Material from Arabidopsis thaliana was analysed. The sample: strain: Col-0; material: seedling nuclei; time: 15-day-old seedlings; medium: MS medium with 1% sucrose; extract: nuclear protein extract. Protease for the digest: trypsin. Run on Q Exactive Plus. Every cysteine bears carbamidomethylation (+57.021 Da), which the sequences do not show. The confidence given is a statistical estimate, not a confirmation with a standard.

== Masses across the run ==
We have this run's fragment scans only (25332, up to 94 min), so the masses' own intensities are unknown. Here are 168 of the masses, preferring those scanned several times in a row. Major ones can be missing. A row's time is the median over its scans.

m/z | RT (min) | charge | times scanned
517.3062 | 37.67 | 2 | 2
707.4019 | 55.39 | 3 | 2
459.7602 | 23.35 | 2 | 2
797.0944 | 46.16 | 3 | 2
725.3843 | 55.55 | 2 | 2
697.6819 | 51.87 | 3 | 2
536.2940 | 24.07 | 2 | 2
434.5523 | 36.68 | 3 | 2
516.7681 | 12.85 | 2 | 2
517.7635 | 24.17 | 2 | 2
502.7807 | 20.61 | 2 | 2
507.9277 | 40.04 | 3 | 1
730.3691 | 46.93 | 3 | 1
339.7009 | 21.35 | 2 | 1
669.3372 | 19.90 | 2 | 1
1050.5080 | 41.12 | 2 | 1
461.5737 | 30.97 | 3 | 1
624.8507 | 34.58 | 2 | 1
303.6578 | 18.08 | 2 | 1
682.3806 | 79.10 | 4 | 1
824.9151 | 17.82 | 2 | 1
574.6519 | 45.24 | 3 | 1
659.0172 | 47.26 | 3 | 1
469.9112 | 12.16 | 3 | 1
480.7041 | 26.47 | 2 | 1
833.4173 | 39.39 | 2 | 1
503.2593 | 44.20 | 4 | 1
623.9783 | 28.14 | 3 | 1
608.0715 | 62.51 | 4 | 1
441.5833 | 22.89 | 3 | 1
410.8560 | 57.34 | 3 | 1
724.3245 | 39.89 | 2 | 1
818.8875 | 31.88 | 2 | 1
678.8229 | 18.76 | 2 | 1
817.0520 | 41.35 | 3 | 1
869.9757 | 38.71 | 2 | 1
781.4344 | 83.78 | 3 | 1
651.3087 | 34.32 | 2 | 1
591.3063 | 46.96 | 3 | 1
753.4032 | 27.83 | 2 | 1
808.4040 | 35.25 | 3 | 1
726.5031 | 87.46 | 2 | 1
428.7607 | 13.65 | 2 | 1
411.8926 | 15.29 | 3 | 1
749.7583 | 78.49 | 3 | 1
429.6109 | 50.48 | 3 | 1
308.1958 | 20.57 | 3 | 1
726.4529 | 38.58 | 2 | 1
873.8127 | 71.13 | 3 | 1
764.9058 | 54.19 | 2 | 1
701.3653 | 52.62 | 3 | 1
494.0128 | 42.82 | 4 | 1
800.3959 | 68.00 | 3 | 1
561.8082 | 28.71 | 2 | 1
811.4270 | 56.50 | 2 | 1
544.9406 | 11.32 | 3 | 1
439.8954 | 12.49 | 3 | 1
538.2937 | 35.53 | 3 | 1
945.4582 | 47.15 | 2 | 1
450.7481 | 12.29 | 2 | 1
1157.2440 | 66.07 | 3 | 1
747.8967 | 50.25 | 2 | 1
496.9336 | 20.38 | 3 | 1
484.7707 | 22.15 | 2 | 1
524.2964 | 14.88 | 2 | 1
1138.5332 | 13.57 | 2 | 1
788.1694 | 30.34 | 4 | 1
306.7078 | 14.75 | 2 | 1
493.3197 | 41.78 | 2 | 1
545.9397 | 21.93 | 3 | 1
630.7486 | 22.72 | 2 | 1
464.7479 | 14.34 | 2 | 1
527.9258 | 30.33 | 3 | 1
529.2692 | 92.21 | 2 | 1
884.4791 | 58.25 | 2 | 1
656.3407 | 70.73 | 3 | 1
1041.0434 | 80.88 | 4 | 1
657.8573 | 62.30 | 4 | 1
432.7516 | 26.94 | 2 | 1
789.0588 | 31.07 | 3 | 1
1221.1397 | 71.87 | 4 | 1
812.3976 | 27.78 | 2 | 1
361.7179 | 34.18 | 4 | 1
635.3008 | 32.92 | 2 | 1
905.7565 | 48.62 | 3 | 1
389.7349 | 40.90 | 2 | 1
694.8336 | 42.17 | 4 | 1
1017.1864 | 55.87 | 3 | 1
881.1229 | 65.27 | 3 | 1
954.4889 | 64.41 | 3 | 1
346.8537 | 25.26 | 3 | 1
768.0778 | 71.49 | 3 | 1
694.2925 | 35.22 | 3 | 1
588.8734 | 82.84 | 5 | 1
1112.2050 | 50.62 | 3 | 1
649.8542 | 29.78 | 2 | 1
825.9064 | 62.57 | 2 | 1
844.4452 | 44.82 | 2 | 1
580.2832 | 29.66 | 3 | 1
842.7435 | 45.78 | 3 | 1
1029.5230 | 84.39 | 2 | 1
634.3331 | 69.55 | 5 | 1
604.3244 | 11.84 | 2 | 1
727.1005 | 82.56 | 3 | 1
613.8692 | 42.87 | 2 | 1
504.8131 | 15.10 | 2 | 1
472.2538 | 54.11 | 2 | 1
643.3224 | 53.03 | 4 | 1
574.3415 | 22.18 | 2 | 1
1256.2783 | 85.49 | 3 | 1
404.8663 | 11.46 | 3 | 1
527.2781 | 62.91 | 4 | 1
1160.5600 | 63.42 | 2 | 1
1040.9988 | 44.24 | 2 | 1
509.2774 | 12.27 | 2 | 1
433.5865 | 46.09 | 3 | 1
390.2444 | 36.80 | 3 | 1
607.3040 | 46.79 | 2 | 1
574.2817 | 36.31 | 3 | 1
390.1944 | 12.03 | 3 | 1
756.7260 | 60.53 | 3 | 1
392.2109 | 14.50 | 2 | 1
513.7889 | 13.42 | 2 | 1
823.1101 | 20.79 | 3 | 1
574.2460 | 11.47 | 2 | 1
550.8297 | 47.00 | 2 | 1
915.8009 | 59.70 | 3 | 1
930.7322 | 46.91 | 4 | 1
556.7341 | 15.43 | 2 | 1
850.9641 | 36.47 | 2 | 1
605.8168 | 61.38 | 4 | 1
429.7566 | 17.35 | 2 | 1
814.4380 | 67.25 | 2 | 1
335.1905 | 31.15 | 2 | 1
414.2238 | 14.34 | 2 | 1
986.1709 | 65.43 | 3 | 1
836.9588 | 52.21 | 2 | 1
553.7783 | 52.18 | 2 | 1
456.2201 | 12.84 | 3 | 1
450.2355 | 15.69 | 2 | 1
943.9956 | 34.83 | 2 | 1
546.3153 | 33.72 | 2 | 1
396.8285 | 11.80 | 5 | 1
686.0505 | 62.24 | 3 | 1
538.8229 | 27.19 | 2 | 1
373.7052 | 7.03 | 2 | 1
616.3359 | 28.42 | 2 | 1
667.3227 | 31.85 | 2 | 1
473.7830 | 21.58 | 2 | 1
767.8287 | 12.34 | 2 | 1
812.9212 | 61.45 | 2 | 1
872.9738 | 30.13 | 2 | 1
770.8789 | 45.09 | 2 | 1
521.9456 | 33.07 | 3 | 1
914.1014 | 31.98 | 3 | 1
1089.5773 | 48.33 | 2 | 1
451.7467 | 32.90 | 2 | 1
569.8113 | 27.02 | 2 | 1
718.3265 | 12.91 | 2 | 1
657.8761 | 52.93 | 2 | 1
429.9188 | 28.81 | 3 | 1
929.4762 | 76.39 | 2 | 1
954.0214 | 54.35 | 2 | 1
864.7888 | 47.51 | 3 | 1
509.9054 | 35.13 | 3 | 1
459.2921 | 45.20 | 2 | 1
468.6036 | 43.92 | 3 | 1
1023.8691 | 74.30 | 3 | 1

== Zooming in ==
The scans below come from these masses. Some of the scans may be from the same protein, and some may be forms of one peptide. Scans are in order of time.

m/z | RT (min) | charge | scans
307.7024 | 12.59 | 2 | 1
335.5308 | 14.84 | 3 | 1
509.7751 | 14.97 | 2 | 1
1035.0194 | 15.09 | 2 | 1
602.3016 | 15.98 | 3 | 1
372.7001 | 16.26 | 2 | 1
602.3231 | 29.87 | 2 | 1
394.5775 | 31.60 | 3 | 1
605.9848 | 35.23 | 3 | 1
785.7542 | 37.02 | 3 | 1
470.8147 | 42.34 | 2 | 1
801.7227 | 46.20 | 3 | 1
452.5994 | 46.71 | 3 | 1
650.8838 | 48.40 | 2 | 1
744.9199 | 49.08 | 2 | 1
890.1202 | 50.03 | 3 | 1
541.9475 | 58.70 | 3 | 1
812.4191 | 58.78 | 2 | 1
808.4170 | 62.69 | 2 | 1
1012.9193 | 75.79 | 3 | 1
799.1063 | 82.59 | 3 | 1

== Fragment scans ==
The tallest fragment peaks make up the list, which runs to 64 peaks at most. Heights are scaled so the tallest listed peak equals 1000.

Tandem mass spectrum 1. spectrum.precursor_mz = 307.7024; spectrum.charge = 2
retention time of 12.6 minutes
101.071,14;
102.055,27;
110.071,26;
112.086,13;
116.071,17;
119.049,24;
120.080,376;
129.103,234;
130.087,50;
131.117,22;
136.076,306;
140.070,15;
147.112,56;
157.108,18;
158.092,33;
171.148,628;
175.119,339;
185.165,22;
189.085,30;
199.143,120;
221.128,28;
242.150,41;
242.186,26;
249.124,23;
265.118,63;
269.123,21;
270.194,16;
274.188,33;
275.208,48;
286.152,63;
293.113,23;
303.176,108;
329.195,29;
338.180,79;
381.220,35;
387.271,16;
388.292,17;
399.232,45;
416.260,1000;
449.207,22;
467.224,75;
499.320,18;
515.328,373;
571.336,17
Leading candidate: no reliable match

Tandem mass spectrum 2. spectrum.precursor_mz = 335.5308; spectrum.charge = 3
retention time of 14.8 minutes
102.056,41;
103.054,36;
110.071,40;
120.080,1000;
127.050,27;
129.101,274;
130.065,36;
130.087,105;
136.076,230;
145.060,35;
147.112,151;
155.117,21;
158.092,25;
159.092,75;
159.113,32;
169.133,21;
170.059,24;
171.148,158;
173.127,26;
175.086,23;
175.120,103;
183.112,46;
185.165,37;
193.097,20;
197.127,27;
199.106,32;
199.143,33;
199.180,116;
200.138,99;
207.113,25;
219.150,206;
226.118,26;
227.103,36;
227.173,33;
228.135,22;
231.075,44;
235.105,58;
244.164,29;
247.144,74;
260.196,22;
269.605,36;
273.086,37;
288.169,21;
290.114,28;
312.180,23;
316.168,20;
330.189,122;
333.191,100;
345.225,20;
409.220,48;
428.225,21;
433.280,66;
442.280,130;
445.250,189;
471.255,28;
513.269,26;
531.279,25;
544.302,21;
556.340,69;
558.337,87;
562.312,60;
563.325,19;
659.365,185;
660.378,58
Leading candidate: FVVPEGTKK
Reliability: 99%
Not ruled out: n/a
From: DNA-directed RNA polymerases II, IV and V subunit 11 (NRPB11, Q38859)
Peak identities: imm. F (120.080), y1-H2O (129.101), a2 (219.150), y6 (659.365), internal VV-CO (171.148), y1 (147.112), y6(2+) (330.189), y1-NH3 (130.087), b2 (247.144), y4 (433.280), y5 (562.312), imm. E (102.056), internal PE (227.103), internal VV (199.143), internal PE-CO (199.106), internal VP (197.127), internal PEGTK (513.269), y5-H2O (544.302), internal VP-CO (169.133)

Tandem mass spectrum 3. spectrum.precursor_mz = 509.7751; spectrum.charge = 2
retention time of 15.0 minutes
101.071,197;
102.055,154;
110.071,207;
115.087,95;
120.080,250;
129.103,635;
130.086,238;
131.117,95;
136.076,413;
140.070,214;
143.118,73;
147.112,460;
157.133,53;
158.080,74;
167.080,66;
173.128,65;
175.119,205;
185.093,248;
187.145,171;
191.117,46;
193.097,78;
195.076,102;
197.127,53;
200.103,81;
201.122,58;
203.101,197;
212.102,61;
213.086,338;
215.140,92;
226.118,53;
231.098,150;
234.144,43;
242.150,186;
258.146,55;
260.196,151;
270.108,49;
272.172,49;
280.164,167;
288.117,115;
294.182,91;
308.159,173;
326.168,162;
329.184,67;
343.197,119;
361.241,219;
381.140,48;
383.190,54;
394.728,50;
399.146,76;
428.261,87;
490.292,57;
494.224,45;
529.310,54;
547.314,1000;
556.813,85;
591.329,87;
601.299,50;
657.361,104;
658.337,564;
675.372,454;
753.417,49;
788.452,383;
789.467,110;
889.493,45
Leading candidate: ETLQGETLK
Reliability: 99%
Not ruled out: n/a
From: Proteasome subunit alpha type-1-A (PAF1, P34066) (or a close relative)
Peak identities: y5 (547.314), y1-H2O (129.103), y6-NH3 (658.337), y1 (147.112), y6 (675.372), y7 (788.452), b2-H2O (213.086), y1-NH3 (130.086), y3 (361.241), imm. Q (101.071), a2 (203.101), internal LQ (242.150), internal TL-CO (187.145), b3-H2O (326.168), a1 (102.055), y2 (260.196), b2 (231.098), internal TLQ (343.197), internal GET (288.117), y6-H2O (657.361), internal TL (215.140), y6-H2O(2+) (329.184), y4 (490.292), internal TL-H2O (197.127), y7(2+) (394.728), internal GET-H2O (270.108), y8 (889.493)

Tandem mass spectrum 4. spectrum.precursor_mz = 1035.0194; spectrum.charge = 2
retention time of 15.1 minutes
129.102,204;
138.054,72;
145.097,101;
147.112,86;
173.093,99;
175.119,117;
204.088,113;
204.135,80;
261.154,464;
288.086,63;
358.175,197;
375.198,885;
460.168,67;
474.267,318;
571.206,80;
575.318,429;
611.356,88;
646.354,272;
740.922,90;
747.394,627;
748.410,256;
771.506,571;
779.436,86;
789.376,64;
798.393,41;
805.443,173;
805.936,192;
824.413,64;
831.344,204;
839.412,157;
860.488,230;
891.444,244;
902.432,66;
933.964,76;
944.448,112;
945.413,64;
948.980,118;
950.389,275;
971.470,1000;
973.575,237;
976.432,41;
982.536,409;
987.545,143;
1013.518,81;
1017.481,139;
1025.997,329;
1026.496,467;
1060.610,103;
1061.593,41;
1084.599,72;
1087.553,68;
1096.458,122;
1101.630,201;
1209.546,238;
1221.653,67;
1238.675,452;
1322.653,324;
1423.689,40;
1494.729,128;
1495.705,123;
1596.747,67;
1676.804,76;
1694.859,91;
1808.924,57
Leading candidate: TADGDEGGKHQLITATVNGGK
Reliability: 99%
Not ruled out: n/a
From: Oxygen-evolving enhancer protein 2-1, chloroplastic (PSBP1, Q42029) (or a close relative)
Peak identities: y4 (375.198), y8 (747.394), p-NH3(2+) (1026.496), y3 (261.154), y12 (1238.675), y6 (575.318), p-H2O(2+) (1025.997), b13 (1322.653), y5 (474.267), b10-H2O (950.389), y7 (646.354), y18(2+) (891.444), b12 (1209.546), y10 (973.575), y9 (860.488), b9 (831.344), y1-H2O (129.102), y11 (1101.630), y4-NH3 (358.175), y16(2+) (805.443), b17-NH3(2+) (839.412), b15 (1494.729), b11 (1096.458), y19(2+) (948.980), a2 (145.097), b2 (173.093), b17 (1694.859), y15(2+) (740.922), y1 (147.112), y2 (204.135), b6-H2O (571.206), b17-H2O (1676.804), y11-NH3 (1084.599), y12-NH3 (1221.653), b5 (460.168), b16-H2O(2+) (789.376), internal DGD (288.086), b16(2+) (798.393), b14 (1423.689)

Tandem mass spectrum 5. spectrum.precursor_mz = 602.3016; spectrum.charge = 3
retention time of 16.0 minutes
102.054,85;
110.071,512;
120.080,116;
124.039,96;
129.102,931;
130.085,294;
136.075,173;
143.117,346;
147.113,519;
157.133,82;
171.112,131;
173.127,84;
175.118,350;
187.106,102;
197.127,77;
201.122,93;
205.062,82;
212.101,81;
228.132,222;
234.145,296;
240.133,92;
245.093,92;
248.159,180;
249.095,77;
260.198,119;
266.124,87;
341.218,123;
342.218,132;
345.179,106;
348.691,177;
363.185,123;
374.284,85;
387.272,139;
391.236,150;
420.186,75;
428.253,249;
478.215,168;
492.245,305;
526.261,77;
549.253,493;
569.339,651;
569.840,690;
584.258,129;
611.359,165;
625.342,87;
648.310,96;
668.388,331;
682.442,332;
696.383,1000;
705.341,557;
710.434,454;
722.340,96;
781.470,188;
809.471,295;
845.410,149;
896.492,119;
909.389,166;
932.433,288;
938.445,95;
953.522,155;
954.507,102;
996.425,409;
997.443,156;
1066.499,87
Leading candidate: GLSRPNAISGM[Oxidation]GVADESK
Reliability: 99%
Not ruled out: n/a
From: Actin-depolymerizing factor 6 (ADF6, Q9ZSK2)
Peak identities: b7 (696.383), y1-H2O (129.102), y7 (705.341), y1 (147.113), y5 (549.253), y10 (996.425), a2 (143.117), a7 (668.388), y2 (234.145), b8 (809.471), y1-NH3 (130.085), y10-CH4SO (932.433), internal GVA (228.132), a8 (781.470), b7(2+) (348.691), y4 (478.215), y9 (909.389), b10 (953.522), b2 (171.112), y3 (363.185), b9 (896.492), y3-H2O (345.179), y6 (648.310), b3-H2O (240.133), y5-H2O(2+) (266.124), b6 (625.342), imm. E (102.054)

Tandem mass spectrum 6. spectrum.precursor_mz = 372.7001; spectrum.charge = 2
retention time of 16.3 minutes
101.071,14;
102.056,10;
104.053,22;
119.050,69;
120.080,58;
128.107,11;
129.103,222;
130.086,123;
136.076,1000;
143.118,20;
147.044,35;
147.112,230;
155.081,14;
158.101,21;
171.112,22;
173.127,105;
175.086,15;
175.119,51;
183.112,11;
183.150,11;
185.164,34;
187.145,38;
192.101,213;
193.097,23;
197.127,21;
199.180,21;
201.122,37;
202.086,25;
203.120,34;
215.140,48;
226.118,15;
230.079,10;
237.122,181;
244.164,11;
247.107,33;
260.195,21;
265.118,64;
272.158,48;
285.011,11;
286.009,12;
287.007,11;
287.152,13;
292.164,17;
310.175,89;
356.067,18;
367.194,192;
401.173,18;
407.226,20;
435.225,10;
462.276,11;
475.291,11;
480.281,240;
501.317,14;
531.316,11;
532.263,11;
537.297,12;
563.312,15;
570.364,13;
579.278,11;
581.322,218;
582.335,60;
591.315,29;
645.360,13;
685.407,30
Leading candidate: none found

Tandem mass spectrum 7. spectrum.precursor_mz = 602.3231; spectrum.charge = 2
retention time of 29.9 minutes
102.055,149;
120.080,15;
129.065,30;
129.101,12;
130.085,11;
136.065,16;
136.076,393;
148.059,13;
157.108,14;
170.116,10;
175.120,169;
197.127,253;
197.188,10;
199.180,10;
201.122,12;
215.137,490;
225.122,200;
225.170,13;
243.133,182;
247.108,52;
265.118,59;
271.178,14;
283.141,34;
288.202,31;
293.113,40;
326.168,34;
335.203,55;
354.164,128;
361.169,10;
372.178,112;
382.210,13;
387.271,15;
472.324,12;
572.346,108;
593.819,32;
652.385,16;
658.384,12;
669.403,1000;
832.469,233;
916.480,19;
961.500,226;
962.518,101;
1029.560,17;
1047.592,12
Leading candidate: EIEYPGQVLR
Reliability: 99%
Not ruled out: n/a
From: Oxygen-evolving enhancer protein 2-1, chloroplastic (PSBP1, Q42029)
Peak identities: y6 (669.403), a2 (215.137), imm. Y (136.076), y7 (832.469), y8 (961.500), b2-H2O (225.122), b2 (243.133), y1 (175.120), a1 (102.055), b3-H2O (354.164), b3 (372.178), y5 (572.346), internal EY-CO (265.118), y6(2+) (335.203), internal EY (293.113), internal PGQ (283.141), p-NH3(2+) (593.819), y2 (288.202), y6-NH3 (652.385), y3 (387.271), y2-NH3 (271.178), y1-H2O (157.108), internal PGQV (382.210)

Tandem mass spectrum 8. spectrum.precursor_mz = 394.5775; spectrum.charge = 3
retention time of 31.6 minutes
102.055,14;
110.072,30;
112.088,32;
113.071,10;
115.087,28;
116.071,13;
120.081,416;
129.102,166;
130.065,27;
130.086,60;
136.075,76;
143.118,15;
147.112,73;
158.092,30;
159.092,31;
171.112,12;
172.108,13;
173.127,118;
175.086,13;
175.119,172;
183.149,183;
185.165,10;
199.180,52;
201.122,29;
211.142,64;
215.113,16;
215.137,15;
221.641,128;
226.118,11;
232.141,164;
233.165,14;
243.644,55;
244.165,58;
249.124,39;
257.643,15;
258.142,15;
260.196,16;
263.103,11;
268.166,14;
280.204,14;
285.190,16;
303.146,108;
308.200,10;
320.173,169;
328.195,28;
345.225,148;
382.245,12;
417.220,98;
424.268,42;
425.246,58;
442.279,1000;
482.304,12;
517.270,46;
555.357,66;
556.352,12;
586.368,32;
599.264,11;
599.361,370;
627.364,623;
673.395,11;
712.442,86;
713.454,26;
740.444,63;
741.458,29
Leading candidate: YRPPIIPIGR
Reliability: 99%
Not ruled out: n/a
From: Mitogen-activated protein kinase 3 (MPK3, Q39023)
Peak identities: y4 (442.279), b5 (627.364), internal PI-CO (183.149), y1 (175.119), b2 (320.173), y2 (232.141), y3 (345.225), y4(2+) (221.641), b2-NH3 (303.146), b3 (417.220), imm. Y (136.075), y5 (555.357), internal PI (211.142), b6 (740.444), y4-NH3 (425.246), y4-H2O (424.268), b4-NH3(2+) (249.124), imm. R-NH3 (112.088), y1-NH3 (158.092), y3-NH3 (328.195), y2-NH3 (215.113), internal IG-CO (143.118), b4(2+) (257.643), internal PIG (268.166), internal IG (171.112), internal PPI (308.200)

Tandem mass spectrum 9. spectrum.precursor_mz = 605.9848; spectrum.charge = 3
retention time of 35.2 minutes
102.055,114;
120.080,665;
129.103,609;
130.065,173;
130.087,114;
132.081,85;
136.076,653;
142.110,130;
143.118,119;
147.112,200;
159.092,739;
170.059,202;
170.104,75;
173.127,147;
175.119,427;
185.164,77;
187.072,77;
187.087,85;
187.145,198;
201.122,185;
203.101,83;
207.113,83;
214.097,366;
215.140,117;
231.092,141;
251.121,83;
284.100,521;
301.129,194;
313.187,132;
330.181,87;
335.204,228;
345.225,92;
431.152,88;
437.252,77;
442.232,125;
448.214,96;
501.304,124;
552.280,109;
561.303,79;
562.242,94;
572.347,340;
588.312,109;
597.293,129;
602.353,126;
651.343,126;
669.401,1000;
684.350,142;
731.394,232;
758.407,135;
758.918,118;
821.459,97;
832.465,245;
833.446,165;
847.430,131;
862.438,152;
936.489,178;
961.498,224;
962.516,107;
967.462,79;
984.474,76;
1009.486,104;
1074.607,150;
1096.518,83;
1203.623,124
Compared with scan 7, the neutral mass is about 612.30 Da heavier. Recurring here: that scan's y1, y5, y6, y6(2+), y7 and y8. Moved by the same mass: scan 7's b3 to 984.474 (b8 here).
Leading candidate: WNPSKEIEYPGQVLR
Reliability: 99%
Not ruled out: n/a
From: Oxygen-evolving enhancer protein 2-1, chloroplastic (PSBP1, Q42029)
Peak identities: y6 (669.401), imm. W (159.092), imm. Y (136.076), b2-NH3 (284.100), y1 (175.119), y5 (572.347), y7 (832.465), y6(2+) (335.204), y8 (961.498), b2 (301.129), internal PSKEIE (684.350), y13(2+) (758.407), internal PSK (313.187), y10 (1203.623), imm. E (102.055), b8-NH3 (967.462), b8 (984.474)

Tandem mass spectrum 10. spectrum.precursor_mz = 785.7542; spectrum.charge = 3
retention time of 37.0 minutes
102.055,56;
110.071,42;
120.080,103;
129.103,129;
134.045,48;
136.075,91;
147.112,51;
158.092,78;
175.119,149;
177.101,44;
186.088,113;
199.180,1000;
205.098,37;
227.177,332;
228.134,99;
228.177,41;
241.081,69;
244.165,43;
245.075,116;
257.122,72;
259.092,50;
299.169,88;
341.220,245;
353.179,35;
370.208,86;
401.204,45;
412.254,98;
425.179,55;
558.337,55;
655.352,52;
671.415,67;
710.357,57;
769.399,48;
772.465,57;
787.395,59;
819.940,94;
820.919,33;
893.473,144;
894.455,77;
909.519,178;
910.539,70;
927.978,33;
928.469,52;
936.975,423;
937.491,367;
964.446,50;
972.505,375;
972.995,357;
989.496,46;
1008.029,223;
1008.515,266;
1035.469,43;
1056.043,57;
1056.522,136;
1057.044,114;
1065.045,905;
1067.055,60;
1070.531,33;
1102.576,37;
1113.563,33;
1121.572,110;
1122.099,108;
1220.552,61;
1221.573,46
Leading candidate: IINAASFTVEREDHTIGNIVR
Reliability: 99%
Not ruled out: n/a
From: DNA-directed RNA polymerases II, IV and V subunit 11 (NRPB11, Q38859)
Peak identities: a2 (199.180), y19(2+) (1065.045), y16(2+) (936.975), y17(2+) (972.505), b2 (227.177), b3 (341.220), y18(2+) (1008.029), y8 (909.519), y1 (175.119), y15(2+) (893.473), y19-NH3(2+) (1056.522), internal ED (245.075), internal NA (186.088), y20(2+) (1121.572), imm. F (120.080), internal IN (228.134), b4 (412.254), y14(2+) (819.940), internal INAA (370.208), y1-NH3 (158.092), y6 (671.415), y7 (772.465), y19-H2O(2+) (1056.043), imm. E (102.055), y5 (558.337), y16-NH3(2+) (928.469), y11(2+) (655.352), y13(2+) (769.399), imm. H (110.071), b2 iso1 (228.177), b17(2+) (927.978)

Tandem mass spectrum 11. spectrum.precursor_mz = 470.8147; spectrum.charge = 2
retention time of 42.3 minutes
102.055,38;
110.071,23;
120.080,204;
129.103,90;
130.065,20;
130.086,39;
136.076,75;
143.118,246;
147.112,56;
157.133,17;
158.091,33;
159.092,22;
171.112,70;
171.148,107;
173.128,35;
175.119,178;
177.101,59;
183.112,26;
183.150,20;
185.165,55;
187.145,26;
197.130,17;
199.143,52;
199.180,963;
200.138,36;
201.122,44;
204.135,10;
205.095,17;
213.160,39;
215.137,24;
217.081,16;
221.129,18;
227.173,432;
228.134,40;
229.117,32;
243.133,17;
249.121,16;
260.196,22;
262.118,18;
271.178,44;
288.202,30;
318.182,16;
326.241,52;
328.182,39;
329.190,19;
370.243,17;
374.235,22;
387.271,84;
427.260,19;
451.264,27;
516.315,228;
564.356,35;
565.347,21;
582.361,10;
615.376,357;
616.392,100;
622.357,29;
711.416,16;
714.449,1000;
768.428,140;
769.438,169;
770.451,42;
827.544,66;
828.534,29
Leading candidate: LIVVEVLR
Reliability: 85%
Not ruled out: LIVVDLLR, probability 15%
From: Cytochrome P450 97B3, chloroplastic (CYP97B3, O23365)
Peak identities, taking the likeliest candidate: y6 (714.449), a2 (199.180), b2 (227.173), y5 (615.376), y4 (516.315), y1 (175.119), internal VV-CO (171.148), y3 (387.271), y7 (827.544), internal IV-CO (185.165), b3 (326.241), internal VV (199.143), y2-NH3 (271.178), internal VE-CO (201.122), internal IV (213.160), imm. E (102.055), y1-NH3 (158.091), internal VE (229.117), y2 (288.202), y3-NH3 (370.243)

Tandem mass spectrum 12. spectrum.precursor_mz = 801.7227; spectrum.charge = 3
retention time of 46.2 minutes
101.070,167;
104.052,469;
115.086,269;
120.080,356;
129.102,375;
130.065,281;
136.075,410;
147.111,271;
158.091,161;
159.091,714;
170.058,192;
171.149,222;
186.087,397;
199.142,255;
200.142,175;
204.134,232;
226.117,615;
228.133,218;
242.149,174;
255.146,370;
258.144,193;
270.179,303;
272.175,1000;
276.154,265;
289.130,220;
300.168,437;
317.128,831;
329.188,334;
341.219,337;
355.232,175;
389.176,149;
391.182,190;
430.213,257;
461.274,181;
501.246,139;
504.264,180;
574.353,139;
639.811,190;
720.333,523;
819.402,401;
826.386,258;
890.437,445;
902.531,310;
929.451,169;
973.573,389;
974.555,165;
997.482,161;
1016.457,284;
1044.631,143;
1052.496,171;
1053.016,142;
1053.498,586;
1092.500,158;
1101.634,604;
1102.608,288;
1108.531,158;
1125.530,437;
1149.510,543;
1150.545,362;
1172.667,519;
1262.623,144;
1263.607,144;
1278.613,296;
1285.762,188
Leading candidate: WLIENHGFQPQYAVSELDEK
Reliability: 99%
Not ruled out: n/a
From: Delta(24)-sterol reductase (DIM, Q39085)
Peak identities: a2 (272.175), imm. W (159.091), y9 (1053.498), y6 (720.333), y8 (890.437), b2 (300.168), b9 (1125.530), imm. Y (136.075), y7 (819.402), y1-H2O (129.102), imm. F (120.080), y11 (1278.613), y2-NH3(2+) (130.065), y1 (147.111), y2 (276.154), y2-H2O (258.144), y3 (391.182), y11(2+) (639.811), y4 (504.264), y18(2+) (1052.496), imm. Q (101.070), b8 (997.482), internal PQY (389.176)

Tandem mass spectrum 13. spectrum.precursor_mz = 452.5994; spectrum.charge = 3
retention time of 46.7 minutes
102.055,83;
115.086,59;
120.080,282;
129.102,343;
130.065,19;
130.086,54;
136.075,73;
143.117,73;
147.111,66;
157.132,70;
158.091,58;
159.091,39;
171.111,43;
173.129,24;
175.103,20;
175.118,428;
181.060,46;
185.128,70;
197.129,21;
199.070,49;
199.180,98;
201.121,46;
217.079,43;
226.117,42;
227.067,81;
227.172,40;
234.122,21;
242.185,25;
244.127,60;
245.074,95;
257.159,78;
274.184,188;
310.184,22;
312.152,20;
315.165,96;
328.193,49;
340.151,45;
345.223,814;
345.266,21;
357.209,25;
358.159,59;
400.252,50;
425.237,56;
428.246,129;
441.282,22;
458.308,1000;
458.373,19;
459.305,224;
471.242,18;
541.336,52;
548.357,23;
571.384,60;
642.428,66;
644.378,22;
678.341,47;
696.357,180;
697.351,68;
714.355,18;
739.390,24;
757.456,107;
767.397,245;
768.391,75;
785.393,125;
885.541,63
Leading candidate: EDLIKDAILAVR
Reliability: 99%
Not ruled out: n/a
From: Proteasome subunit alpha type-1-A (PAF1, P34066)
Peak identities: y4 (458.308), y3 (345.223), y1 (175.118), b7-H2O (767.397), y2 (274.184), b6-H2O (696.357), internal IKDA (428.246), b7 (785.393), y7 (757.456), internal LI-CO (199.180), internal KDA (315.165), b2 (245.074), a1 (102.055), b2-H2O (227.067), y2-NH3 (257.159), b7-NH3 (768.391), internal AV-CO (143.117), internal AI (185.128), internal AI-CO (157.132), b6-NH3 (697.351), y6 (642.428), y8 (885.541), internal KD (244.127), y5 (571.384), b3 (358.159), y1-NH3 (158.091), y3-NH3 (328.193), b3-H2O (340.151), a2 (217.079), internal AV (171.111), internal LI (227.172), internal IKD (357.209), internal IK (242.185), y4-NH3 (441.282), b6 (714.355), b4 (471.242)

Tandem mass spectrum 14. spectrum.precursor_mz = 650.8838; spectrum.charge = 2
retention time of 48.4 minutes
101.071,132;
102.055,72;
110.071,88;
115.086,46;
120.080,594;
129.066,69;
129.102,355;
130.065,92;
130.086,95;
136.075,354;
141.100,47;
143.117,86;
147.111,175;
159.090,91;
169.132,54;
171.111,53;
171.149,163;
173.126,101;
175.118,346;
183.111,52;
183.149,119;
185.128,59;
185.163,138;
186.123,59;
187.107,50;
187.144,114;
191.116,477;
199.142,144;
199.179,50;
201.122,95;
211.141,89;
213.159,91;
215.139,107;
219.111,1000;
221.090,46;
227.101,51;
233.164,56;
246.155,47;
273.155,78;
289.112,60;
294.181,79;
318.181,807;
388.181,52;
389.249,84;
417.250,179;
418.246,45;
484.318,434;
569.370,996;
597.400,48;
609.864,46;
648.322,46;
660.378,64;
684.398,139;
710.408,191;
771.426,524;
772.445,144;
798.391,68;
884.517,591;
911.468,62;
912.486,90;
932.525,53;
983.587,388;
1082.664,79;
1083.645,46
Leading candidate: AFVVISDPIIAR
Reliability: 99%
Not ruled out: n/a
From: Cytochrome P450 97B3, chloroplastic (CYP97B3, O23365)
Peak identities: b2 (219.111), y5 (569.370), b3 (318.181), imm. F (120.080), y8 (884.517), y7 (771.426), a2 (191.116), y9 (983.587), y1 (175.118), b4 (417.250), internal VV-CO (171.149), internal VV (199.142), y6 (684.398), internal VI-CO (185.163), internal PI-CO (183.149), internal IS-CO (173.126), internal IS (201.122), internal VI (213.159), internal PI (211.141), y10 (1082.664), internal IA (185.128), internal IS-H2O (183.111), y2 (246.155)

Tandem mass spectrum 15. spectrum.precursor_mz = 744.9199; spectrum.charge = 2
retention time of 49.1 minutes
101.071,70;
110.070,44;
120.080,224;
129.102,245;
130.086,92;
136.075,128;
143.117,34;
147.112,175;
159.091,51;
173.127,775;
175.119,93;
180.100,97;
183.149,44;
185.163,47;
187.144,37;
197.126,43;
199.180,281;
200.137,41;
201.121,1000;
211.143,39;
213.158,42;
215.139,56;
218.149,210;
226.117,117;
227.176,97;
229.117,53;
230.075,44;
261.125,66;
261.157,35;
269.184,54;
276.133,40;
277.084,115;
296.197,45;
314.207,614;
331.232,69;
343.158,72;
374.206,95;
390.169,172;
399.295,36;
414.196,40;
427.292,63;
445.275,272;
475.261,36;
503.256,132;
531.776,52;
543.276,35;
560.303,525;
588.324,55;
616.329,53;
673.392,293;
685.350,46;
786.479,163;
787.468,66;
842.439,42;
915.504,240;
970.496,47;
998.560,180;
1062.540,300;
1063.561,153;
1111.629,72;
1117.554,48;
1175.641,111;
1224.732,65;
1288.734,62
Leading candidate: ISLIEVKTCNLAK
Reliability: 90%
Not ruled out: n/a
From: Protein trichome birefringence-like 15 (TBL15, O80940)
Peak identities: b2 (201.121), a2 (173.127), b3 (314.207), y9 (1062.540), internal LI-CO (199.180), y4 (445.275), y1-H2O (129.102), y8-H2O (915.504), y2 (218.149), y1 (147.112), y10 (1175.641), internal LI (227.176), y1-NH3 (130.086), y3 (331.232), b4 (427.292), y11 (1288.734), y10(2+) (588.324), internal EV (229.117), y9(2+) (531.776), b3-H2O (296.197), y2-H2O (200.137), a4 (399.295)

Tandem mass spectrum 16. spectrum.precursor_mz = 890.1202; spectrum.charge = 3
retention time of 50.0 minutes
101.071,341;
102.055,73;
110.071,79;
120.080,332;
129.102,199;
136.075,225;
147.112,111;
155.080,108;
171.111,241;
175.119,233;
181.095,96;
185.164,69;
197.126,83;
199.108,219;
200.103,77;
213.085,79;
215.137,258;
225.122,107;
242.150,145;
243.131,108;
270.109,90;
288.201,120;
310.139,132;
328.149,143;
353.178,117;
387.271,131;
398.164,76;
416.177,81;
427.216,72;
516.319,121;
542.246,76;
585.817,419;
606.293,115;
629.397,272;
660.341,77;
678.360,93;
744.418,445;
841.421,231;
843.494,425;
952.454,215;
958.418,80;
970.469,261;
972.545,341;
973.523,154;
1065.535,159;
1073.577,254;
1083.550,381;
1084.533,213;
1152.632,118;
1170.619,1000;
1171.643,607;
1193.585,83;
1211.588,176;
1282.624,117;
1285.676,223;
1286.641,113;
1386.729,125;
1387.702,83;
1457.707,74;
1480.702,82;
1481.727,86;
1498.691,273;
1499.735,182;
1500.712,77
Leading candidate: ELQGIHYEIQATDPTEVDLEVLR
Reliability: 99%
Not ruled out: n/a
From: Actin-depolymerizing factor 6 (ADF6, Q9ZSK2)
Peak identities: y10 (1170.619), y6 (744.418), y7 (843.494), y10(2+) (585.817), b9 (1083.550), imm. Q (101.071), y8 (972.545), b13 (1498.691), y5 (629.397), b8 (970.469), a2 (215.137), y9 (1073.577), internal GI (171.111), y1 (175.119), b7 (841.421), imm. Y (136.075), y11 (1285.676), internal PT (199.108), b8-H2O (952.454), b10 (1211.588), b9-H2O (1065.535), internal LQ (242.150), internal PTE (328.149), internal PTE-H2O (310.139), y3 (387.271), y12 (1386.729), y4 (516.319), y2 (288.201), y10-H2O (1152.632), b3-H2O (353.178), b11 (1282.624), b2 (243.131), b2-H2O (225.122), internal PT-H2O (181.095), b6 (678.360), b10-H2O (1193.585), b13-H2O (1480.702), internal QATD (416.177), imm. H (110.071), internal DP (213.085), b6-H2O (660.341), internal QA (200.103), internal PTEVD (542.246), a1 (102.055), internal PTEV (427.216)

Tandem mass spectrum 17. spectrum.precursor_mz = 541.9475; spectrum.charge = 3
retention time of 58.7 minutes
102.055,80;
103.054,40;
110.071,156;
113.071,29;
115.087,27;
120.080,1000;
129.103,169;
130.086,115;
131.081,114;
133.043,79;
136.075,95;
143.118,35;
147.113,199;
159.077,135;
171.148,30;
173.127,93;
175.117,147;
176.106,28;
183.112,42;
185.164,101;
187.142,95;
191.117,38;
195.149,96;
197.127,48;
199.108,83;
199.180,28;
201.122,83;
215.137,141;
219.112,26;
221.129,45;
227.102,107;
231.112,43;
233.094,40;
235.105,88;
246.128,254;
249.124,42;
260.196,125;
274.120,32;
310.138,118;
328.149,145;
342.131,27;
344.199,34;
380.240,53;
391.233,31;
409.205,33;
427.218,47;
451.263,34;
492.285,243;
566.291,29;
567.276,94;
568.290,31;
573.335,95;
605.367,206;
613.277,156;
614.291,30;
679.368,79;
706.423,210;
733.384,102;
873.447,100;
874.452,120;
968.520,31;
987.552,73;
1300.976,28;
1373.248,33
Leading candidate: ASPETVADFTLTMLK
Reliability: 99%
Not ruled out: n/a
From: Fructose-bisphosphate aldolase 3, chloroplastic (FBA3, Q9ZU52)
Peak identities: imm. F (120.080), y4 (492.285), y6 (706.423), y5 (605.367), y1 (147.113), y1-H2O (129.103), internal PET (328.149), b2 (159.077), y2 (260.196), internal PET-H2O (310.138), y1-NH3 (130.086), a2 (131.081), internal PE (227.102), y13(2+) (733.384), b6-H2O (567.276), internal TV-CO (173.127), internal TV (201.122), internal PE-CO (199.108), imm. E (102.055), internal PETV (427.218), internal FT-CO (221.129), internal FT-H2O (231.112), internal TV-H2O (183.112), internal FT (249.124), internal TM (233.094), y8 (968.520), y3 (391.233)

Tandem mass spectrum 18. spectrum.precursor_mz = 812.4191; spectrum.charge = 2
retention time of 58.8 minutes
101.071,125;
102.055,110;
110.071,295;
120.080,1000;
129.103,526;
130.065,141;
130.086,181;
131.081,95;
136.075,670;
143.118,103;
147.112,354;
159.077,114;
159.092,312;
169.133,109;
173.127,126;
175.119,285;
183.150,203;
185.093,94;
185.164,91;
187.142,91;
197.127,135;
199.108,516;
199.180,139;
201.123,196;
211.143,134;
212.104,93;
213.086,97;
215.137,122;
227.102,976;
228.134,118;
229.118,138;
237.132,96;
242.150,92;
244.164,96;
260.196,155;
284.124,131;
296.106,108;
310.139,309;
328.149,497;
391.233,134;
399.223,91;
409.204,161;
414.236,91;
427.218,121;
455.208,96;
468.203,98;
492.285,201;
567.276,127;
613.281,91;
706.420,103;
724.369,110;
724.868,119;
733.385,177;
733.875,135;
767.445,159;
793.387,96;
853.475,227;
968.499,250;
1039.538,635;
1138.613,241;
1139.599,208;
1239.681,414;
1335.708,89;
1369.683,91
Same neutral mass as scan 17, at another charge and at about the same time. Recurring here: that scan's b2, y1, y2, y3, y4, y6, y8 and y13(2+).
Leading candidate: ASPETVADFTLTMLK
Reliability: 99%
Not ruled out: n/a
From: Fructose-bisphosphate aldolase 3, chloroplastic (FBA3, Q9ZU52)
Peak identities: imm. F (120.080), y9 (1039.538), y1-H2O (129.103), internal PET (328.149), y11 (1239.681), y1 (147.112), internal PET-H2O (310.139), y8 (968.499), y10 (1138.613), y7 (853.475), y4 (492.285), y1-NH3 (130.086), y13(2+) (733.385), y2 (260.196), y3 (391.233), b6-H2O (567.276), internal PETV (427.218), y13-NH3(2+) (724.868), a3 (228.134), b2 (159.077), y13-H2O(2+) (724.369), imm. E (102.055), y6 (706.420), b5-H2O (468.203), a2 (131.081), internal PETVAD (613.281)

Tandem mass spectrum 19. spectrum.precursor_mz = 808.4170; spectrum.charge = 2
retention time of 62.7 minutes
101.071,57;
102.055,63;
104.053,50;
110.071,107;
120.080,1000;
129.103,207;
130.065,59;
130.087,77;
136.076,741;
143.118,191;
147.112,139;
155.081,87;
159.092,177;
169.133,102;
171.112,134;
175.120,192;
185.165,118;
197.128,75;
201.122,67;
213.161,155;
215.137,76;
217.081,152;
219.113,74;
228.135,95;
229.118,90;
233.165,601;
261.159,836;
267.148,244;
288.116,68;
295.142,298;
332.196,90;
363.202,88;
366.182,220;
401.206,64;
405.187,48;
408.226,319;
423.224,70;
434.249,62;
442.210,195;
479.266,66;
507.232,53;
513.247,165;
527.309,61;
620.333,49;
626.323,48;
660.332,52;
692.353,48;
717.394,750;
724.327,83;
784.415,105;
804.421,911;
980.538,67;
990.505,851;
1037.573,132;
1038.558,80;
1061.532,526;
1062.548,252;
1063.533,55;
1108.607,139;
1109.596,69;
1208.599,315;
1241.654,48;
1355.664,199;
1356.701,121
Leading candidate: IFFFAWSPSTSGIR
Reliability: 99%
Not ruled out: n/a
From: Actin-depolymerizing factor 6 (ADF6, Q9ZSK2)
Peak identities: imm. F (120.080), y8 (804.421), y9 (990.505), b2 (261.159), y7 (717.394), a2 (233.165), y10 (1061.532), b3 (408.226), y11 (1208.599), internal FF (295.142), internal FF-CO (267.148), internal FFA (366.182), y12 (1355.664), internal FFF (442.210), y1 (175.120), internal GI-CO (143.118), imm. W (159.092), internal FFFA (513.247), internal GI (171.112), internal FA (219.113), y6 (620.333), b5 (626.323), internal FAW (405.187)

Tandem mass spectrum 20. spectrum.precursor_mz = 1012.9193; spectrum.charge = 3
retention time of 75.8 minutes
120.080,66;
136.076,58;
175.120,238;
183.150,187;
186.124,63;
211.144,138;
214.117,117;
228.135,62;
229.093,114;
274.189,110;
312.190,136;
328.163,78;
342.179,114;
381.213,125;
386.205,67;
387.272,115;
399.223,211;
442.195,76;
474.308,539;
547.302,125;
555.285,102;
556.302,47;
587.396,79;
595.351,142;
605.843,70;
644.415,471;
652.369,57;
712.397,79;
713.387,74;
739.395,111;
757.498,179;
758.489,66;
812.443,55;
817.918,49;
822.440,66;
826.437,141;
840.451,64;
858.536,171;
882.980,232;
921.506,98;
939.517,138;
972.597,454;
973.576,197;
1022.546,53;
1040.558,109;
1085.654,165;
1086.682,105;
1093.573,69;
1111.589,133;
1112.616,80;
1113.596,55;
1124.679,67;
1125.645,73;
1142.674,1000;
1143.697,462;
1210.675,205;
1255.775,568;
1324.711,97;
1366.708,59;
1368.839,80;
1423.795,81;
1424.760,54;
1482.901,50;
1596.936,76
Leading candidate: unknown

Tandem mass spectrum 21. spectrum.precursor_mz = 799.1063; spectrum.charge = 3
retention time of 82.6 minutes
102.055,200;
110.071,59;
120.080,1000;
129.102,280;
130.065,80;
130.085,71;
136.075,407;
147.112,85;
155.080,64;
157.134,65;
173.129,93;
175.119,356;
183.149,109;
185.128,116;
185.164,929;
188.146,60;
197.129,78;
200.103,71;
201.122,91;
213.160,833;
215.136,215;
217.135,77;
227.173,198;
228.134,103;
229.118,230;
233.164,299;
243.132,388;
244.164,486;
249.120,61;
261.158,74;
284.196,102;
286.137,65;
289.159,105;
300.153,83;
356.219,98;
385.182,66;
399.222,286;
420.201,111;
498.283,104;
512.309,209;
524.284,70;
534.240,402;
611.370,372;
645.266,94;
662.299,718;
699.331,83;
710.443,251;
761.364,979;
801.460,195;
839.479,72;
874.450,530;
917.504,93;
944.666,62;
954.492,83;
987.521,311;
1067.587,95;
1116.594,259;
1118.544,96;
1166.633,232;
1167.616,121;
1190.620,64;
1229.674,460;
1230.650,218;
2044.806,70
Leading candidate: VLVDALVENNVLELLVQNMNR
Reliability: 99%
Not ruled out: n/a
From: Uncharacterized protein At3g02710/F16B3_34 (At3g02710/F16B3_34, Q8GWL3)
Peak identities: y6 (761.364), a2 (185.164), b2 (213.160), y5 (662.299), y7 (874.450), y10 (1229.674), y4 (534.240), internal LE (243.132), b6 (611.370), y1 (175.119), y8 (987.521), internal LVDA (399.222), y9 (1116.594), b7 (710.443), b11 (1166.633), internal VE (229.118), internal LE-CO (215.136), imm. E (102.055), internal LL (227.173), internal AL (185.128), y3 (420.201), y2 (289.159), b5 (498.283), internal VQ (228.134), internal ALV (284.196), b10 (1067.587), y5-NH3 (645.266), internal VE-CO (201.122), internal DAL (300.153), b8 (839.479), internal AL-CO (157.134), internal VDA (286.137)

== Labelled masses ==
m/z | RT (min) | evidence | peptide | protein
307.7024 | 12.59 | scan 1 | no label | -
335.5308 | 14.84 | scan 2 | FVVPEGTKK | NRPB11
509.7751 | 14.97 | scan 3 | ETLQGETLK | PAF1 (or a close relative)
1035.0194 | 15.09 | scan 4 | TADGDEGGKHQLITATVNGGK | PSBP1 (or a close relative)
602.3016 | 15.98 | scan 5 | GLSRPNAISGM[Oxidation]GVADESK | ADF6
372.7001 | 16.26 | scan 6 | no label | -
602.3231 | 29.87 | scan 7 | EIEYPGQVLR | PSBP1
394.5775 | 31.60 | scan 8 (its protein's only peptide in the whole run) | YRPPIIPIGR | MPK3 (rests on one peptide)
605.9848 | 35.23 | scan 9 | WNPSKEIEYPGQVLR | PSBP1
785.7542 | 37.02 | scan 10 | IINAASFTVEREDHTIGNIVR | NRPB11
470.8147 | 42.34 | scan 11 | LIVVEVLR | CYP97B3
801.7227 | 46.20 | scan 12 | WLIENHGFQPQYAVSELDEK | DIM
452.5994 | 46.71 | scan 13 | EDLIKDAILAVR | PAF1
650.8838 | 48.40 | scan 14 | AFVVISDPIIAR | CYP97B3
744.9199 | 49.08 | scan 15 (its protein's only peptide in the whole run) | ISLIEVKTCNLAK | TBL15 (rests on one peptide)
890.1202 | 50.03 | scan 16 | ELQGIHYEIQATDPTEVDLEVLR | ADF6
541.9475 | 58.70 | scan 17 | ASPETVADFTLTMLK | FBA3
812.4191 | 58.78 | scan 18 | ASPETVADFTLTMLK | FBA3
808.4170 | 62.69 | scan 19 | IFFFAWSPSTSGIR | ADF6
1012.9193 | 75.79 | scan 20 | no label | -
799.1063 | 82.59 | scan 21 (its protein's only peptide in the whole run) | VLVDALVENNVLELLVQNMNR | Uncharacterized protein At3g02710/F16B3_34 (Q8GWL3) (rests on one peptide)

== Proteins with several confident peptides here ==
- Scans 2 and 10: 2 peptides of DNA-directed RNA polymerases II, IV and V subunit 11 (NRPB11, Q38859). These scans cover residues 10-18 and 27-47 of its 116 residues.
- Scans 3 and 13: 2 peptides of Proteasome subunit alpha type-1-A (PAF1, P34066). These scans cover residues 185-205 of its 278 residues. 1 of the peptides could also come from a close relative.
- Scans 4, 7 and 9: 3 peptides of Oxygen-evolving enhancer protein 2-1, chloroplastic (PSBP1, Q42029). These scans cover residues 111-125 and 212-232 of its 263 residues. 1 of the peptides could also come from a close relative.
- Scans 5, 16 and 19: 3 peptides of Actin-depolymerizing factor 6 (ADF6, Q9ZSK2). These scans cover residues 5-22, 92-105 and 120-142 of its 146 residues.
- Scans 11 and 14: 2 peptides of Cytochrome P450 97B3, chloroplastic (CYP97B3, O23365). These scans cover residues 122-133 and 411-418 of its 580 residues.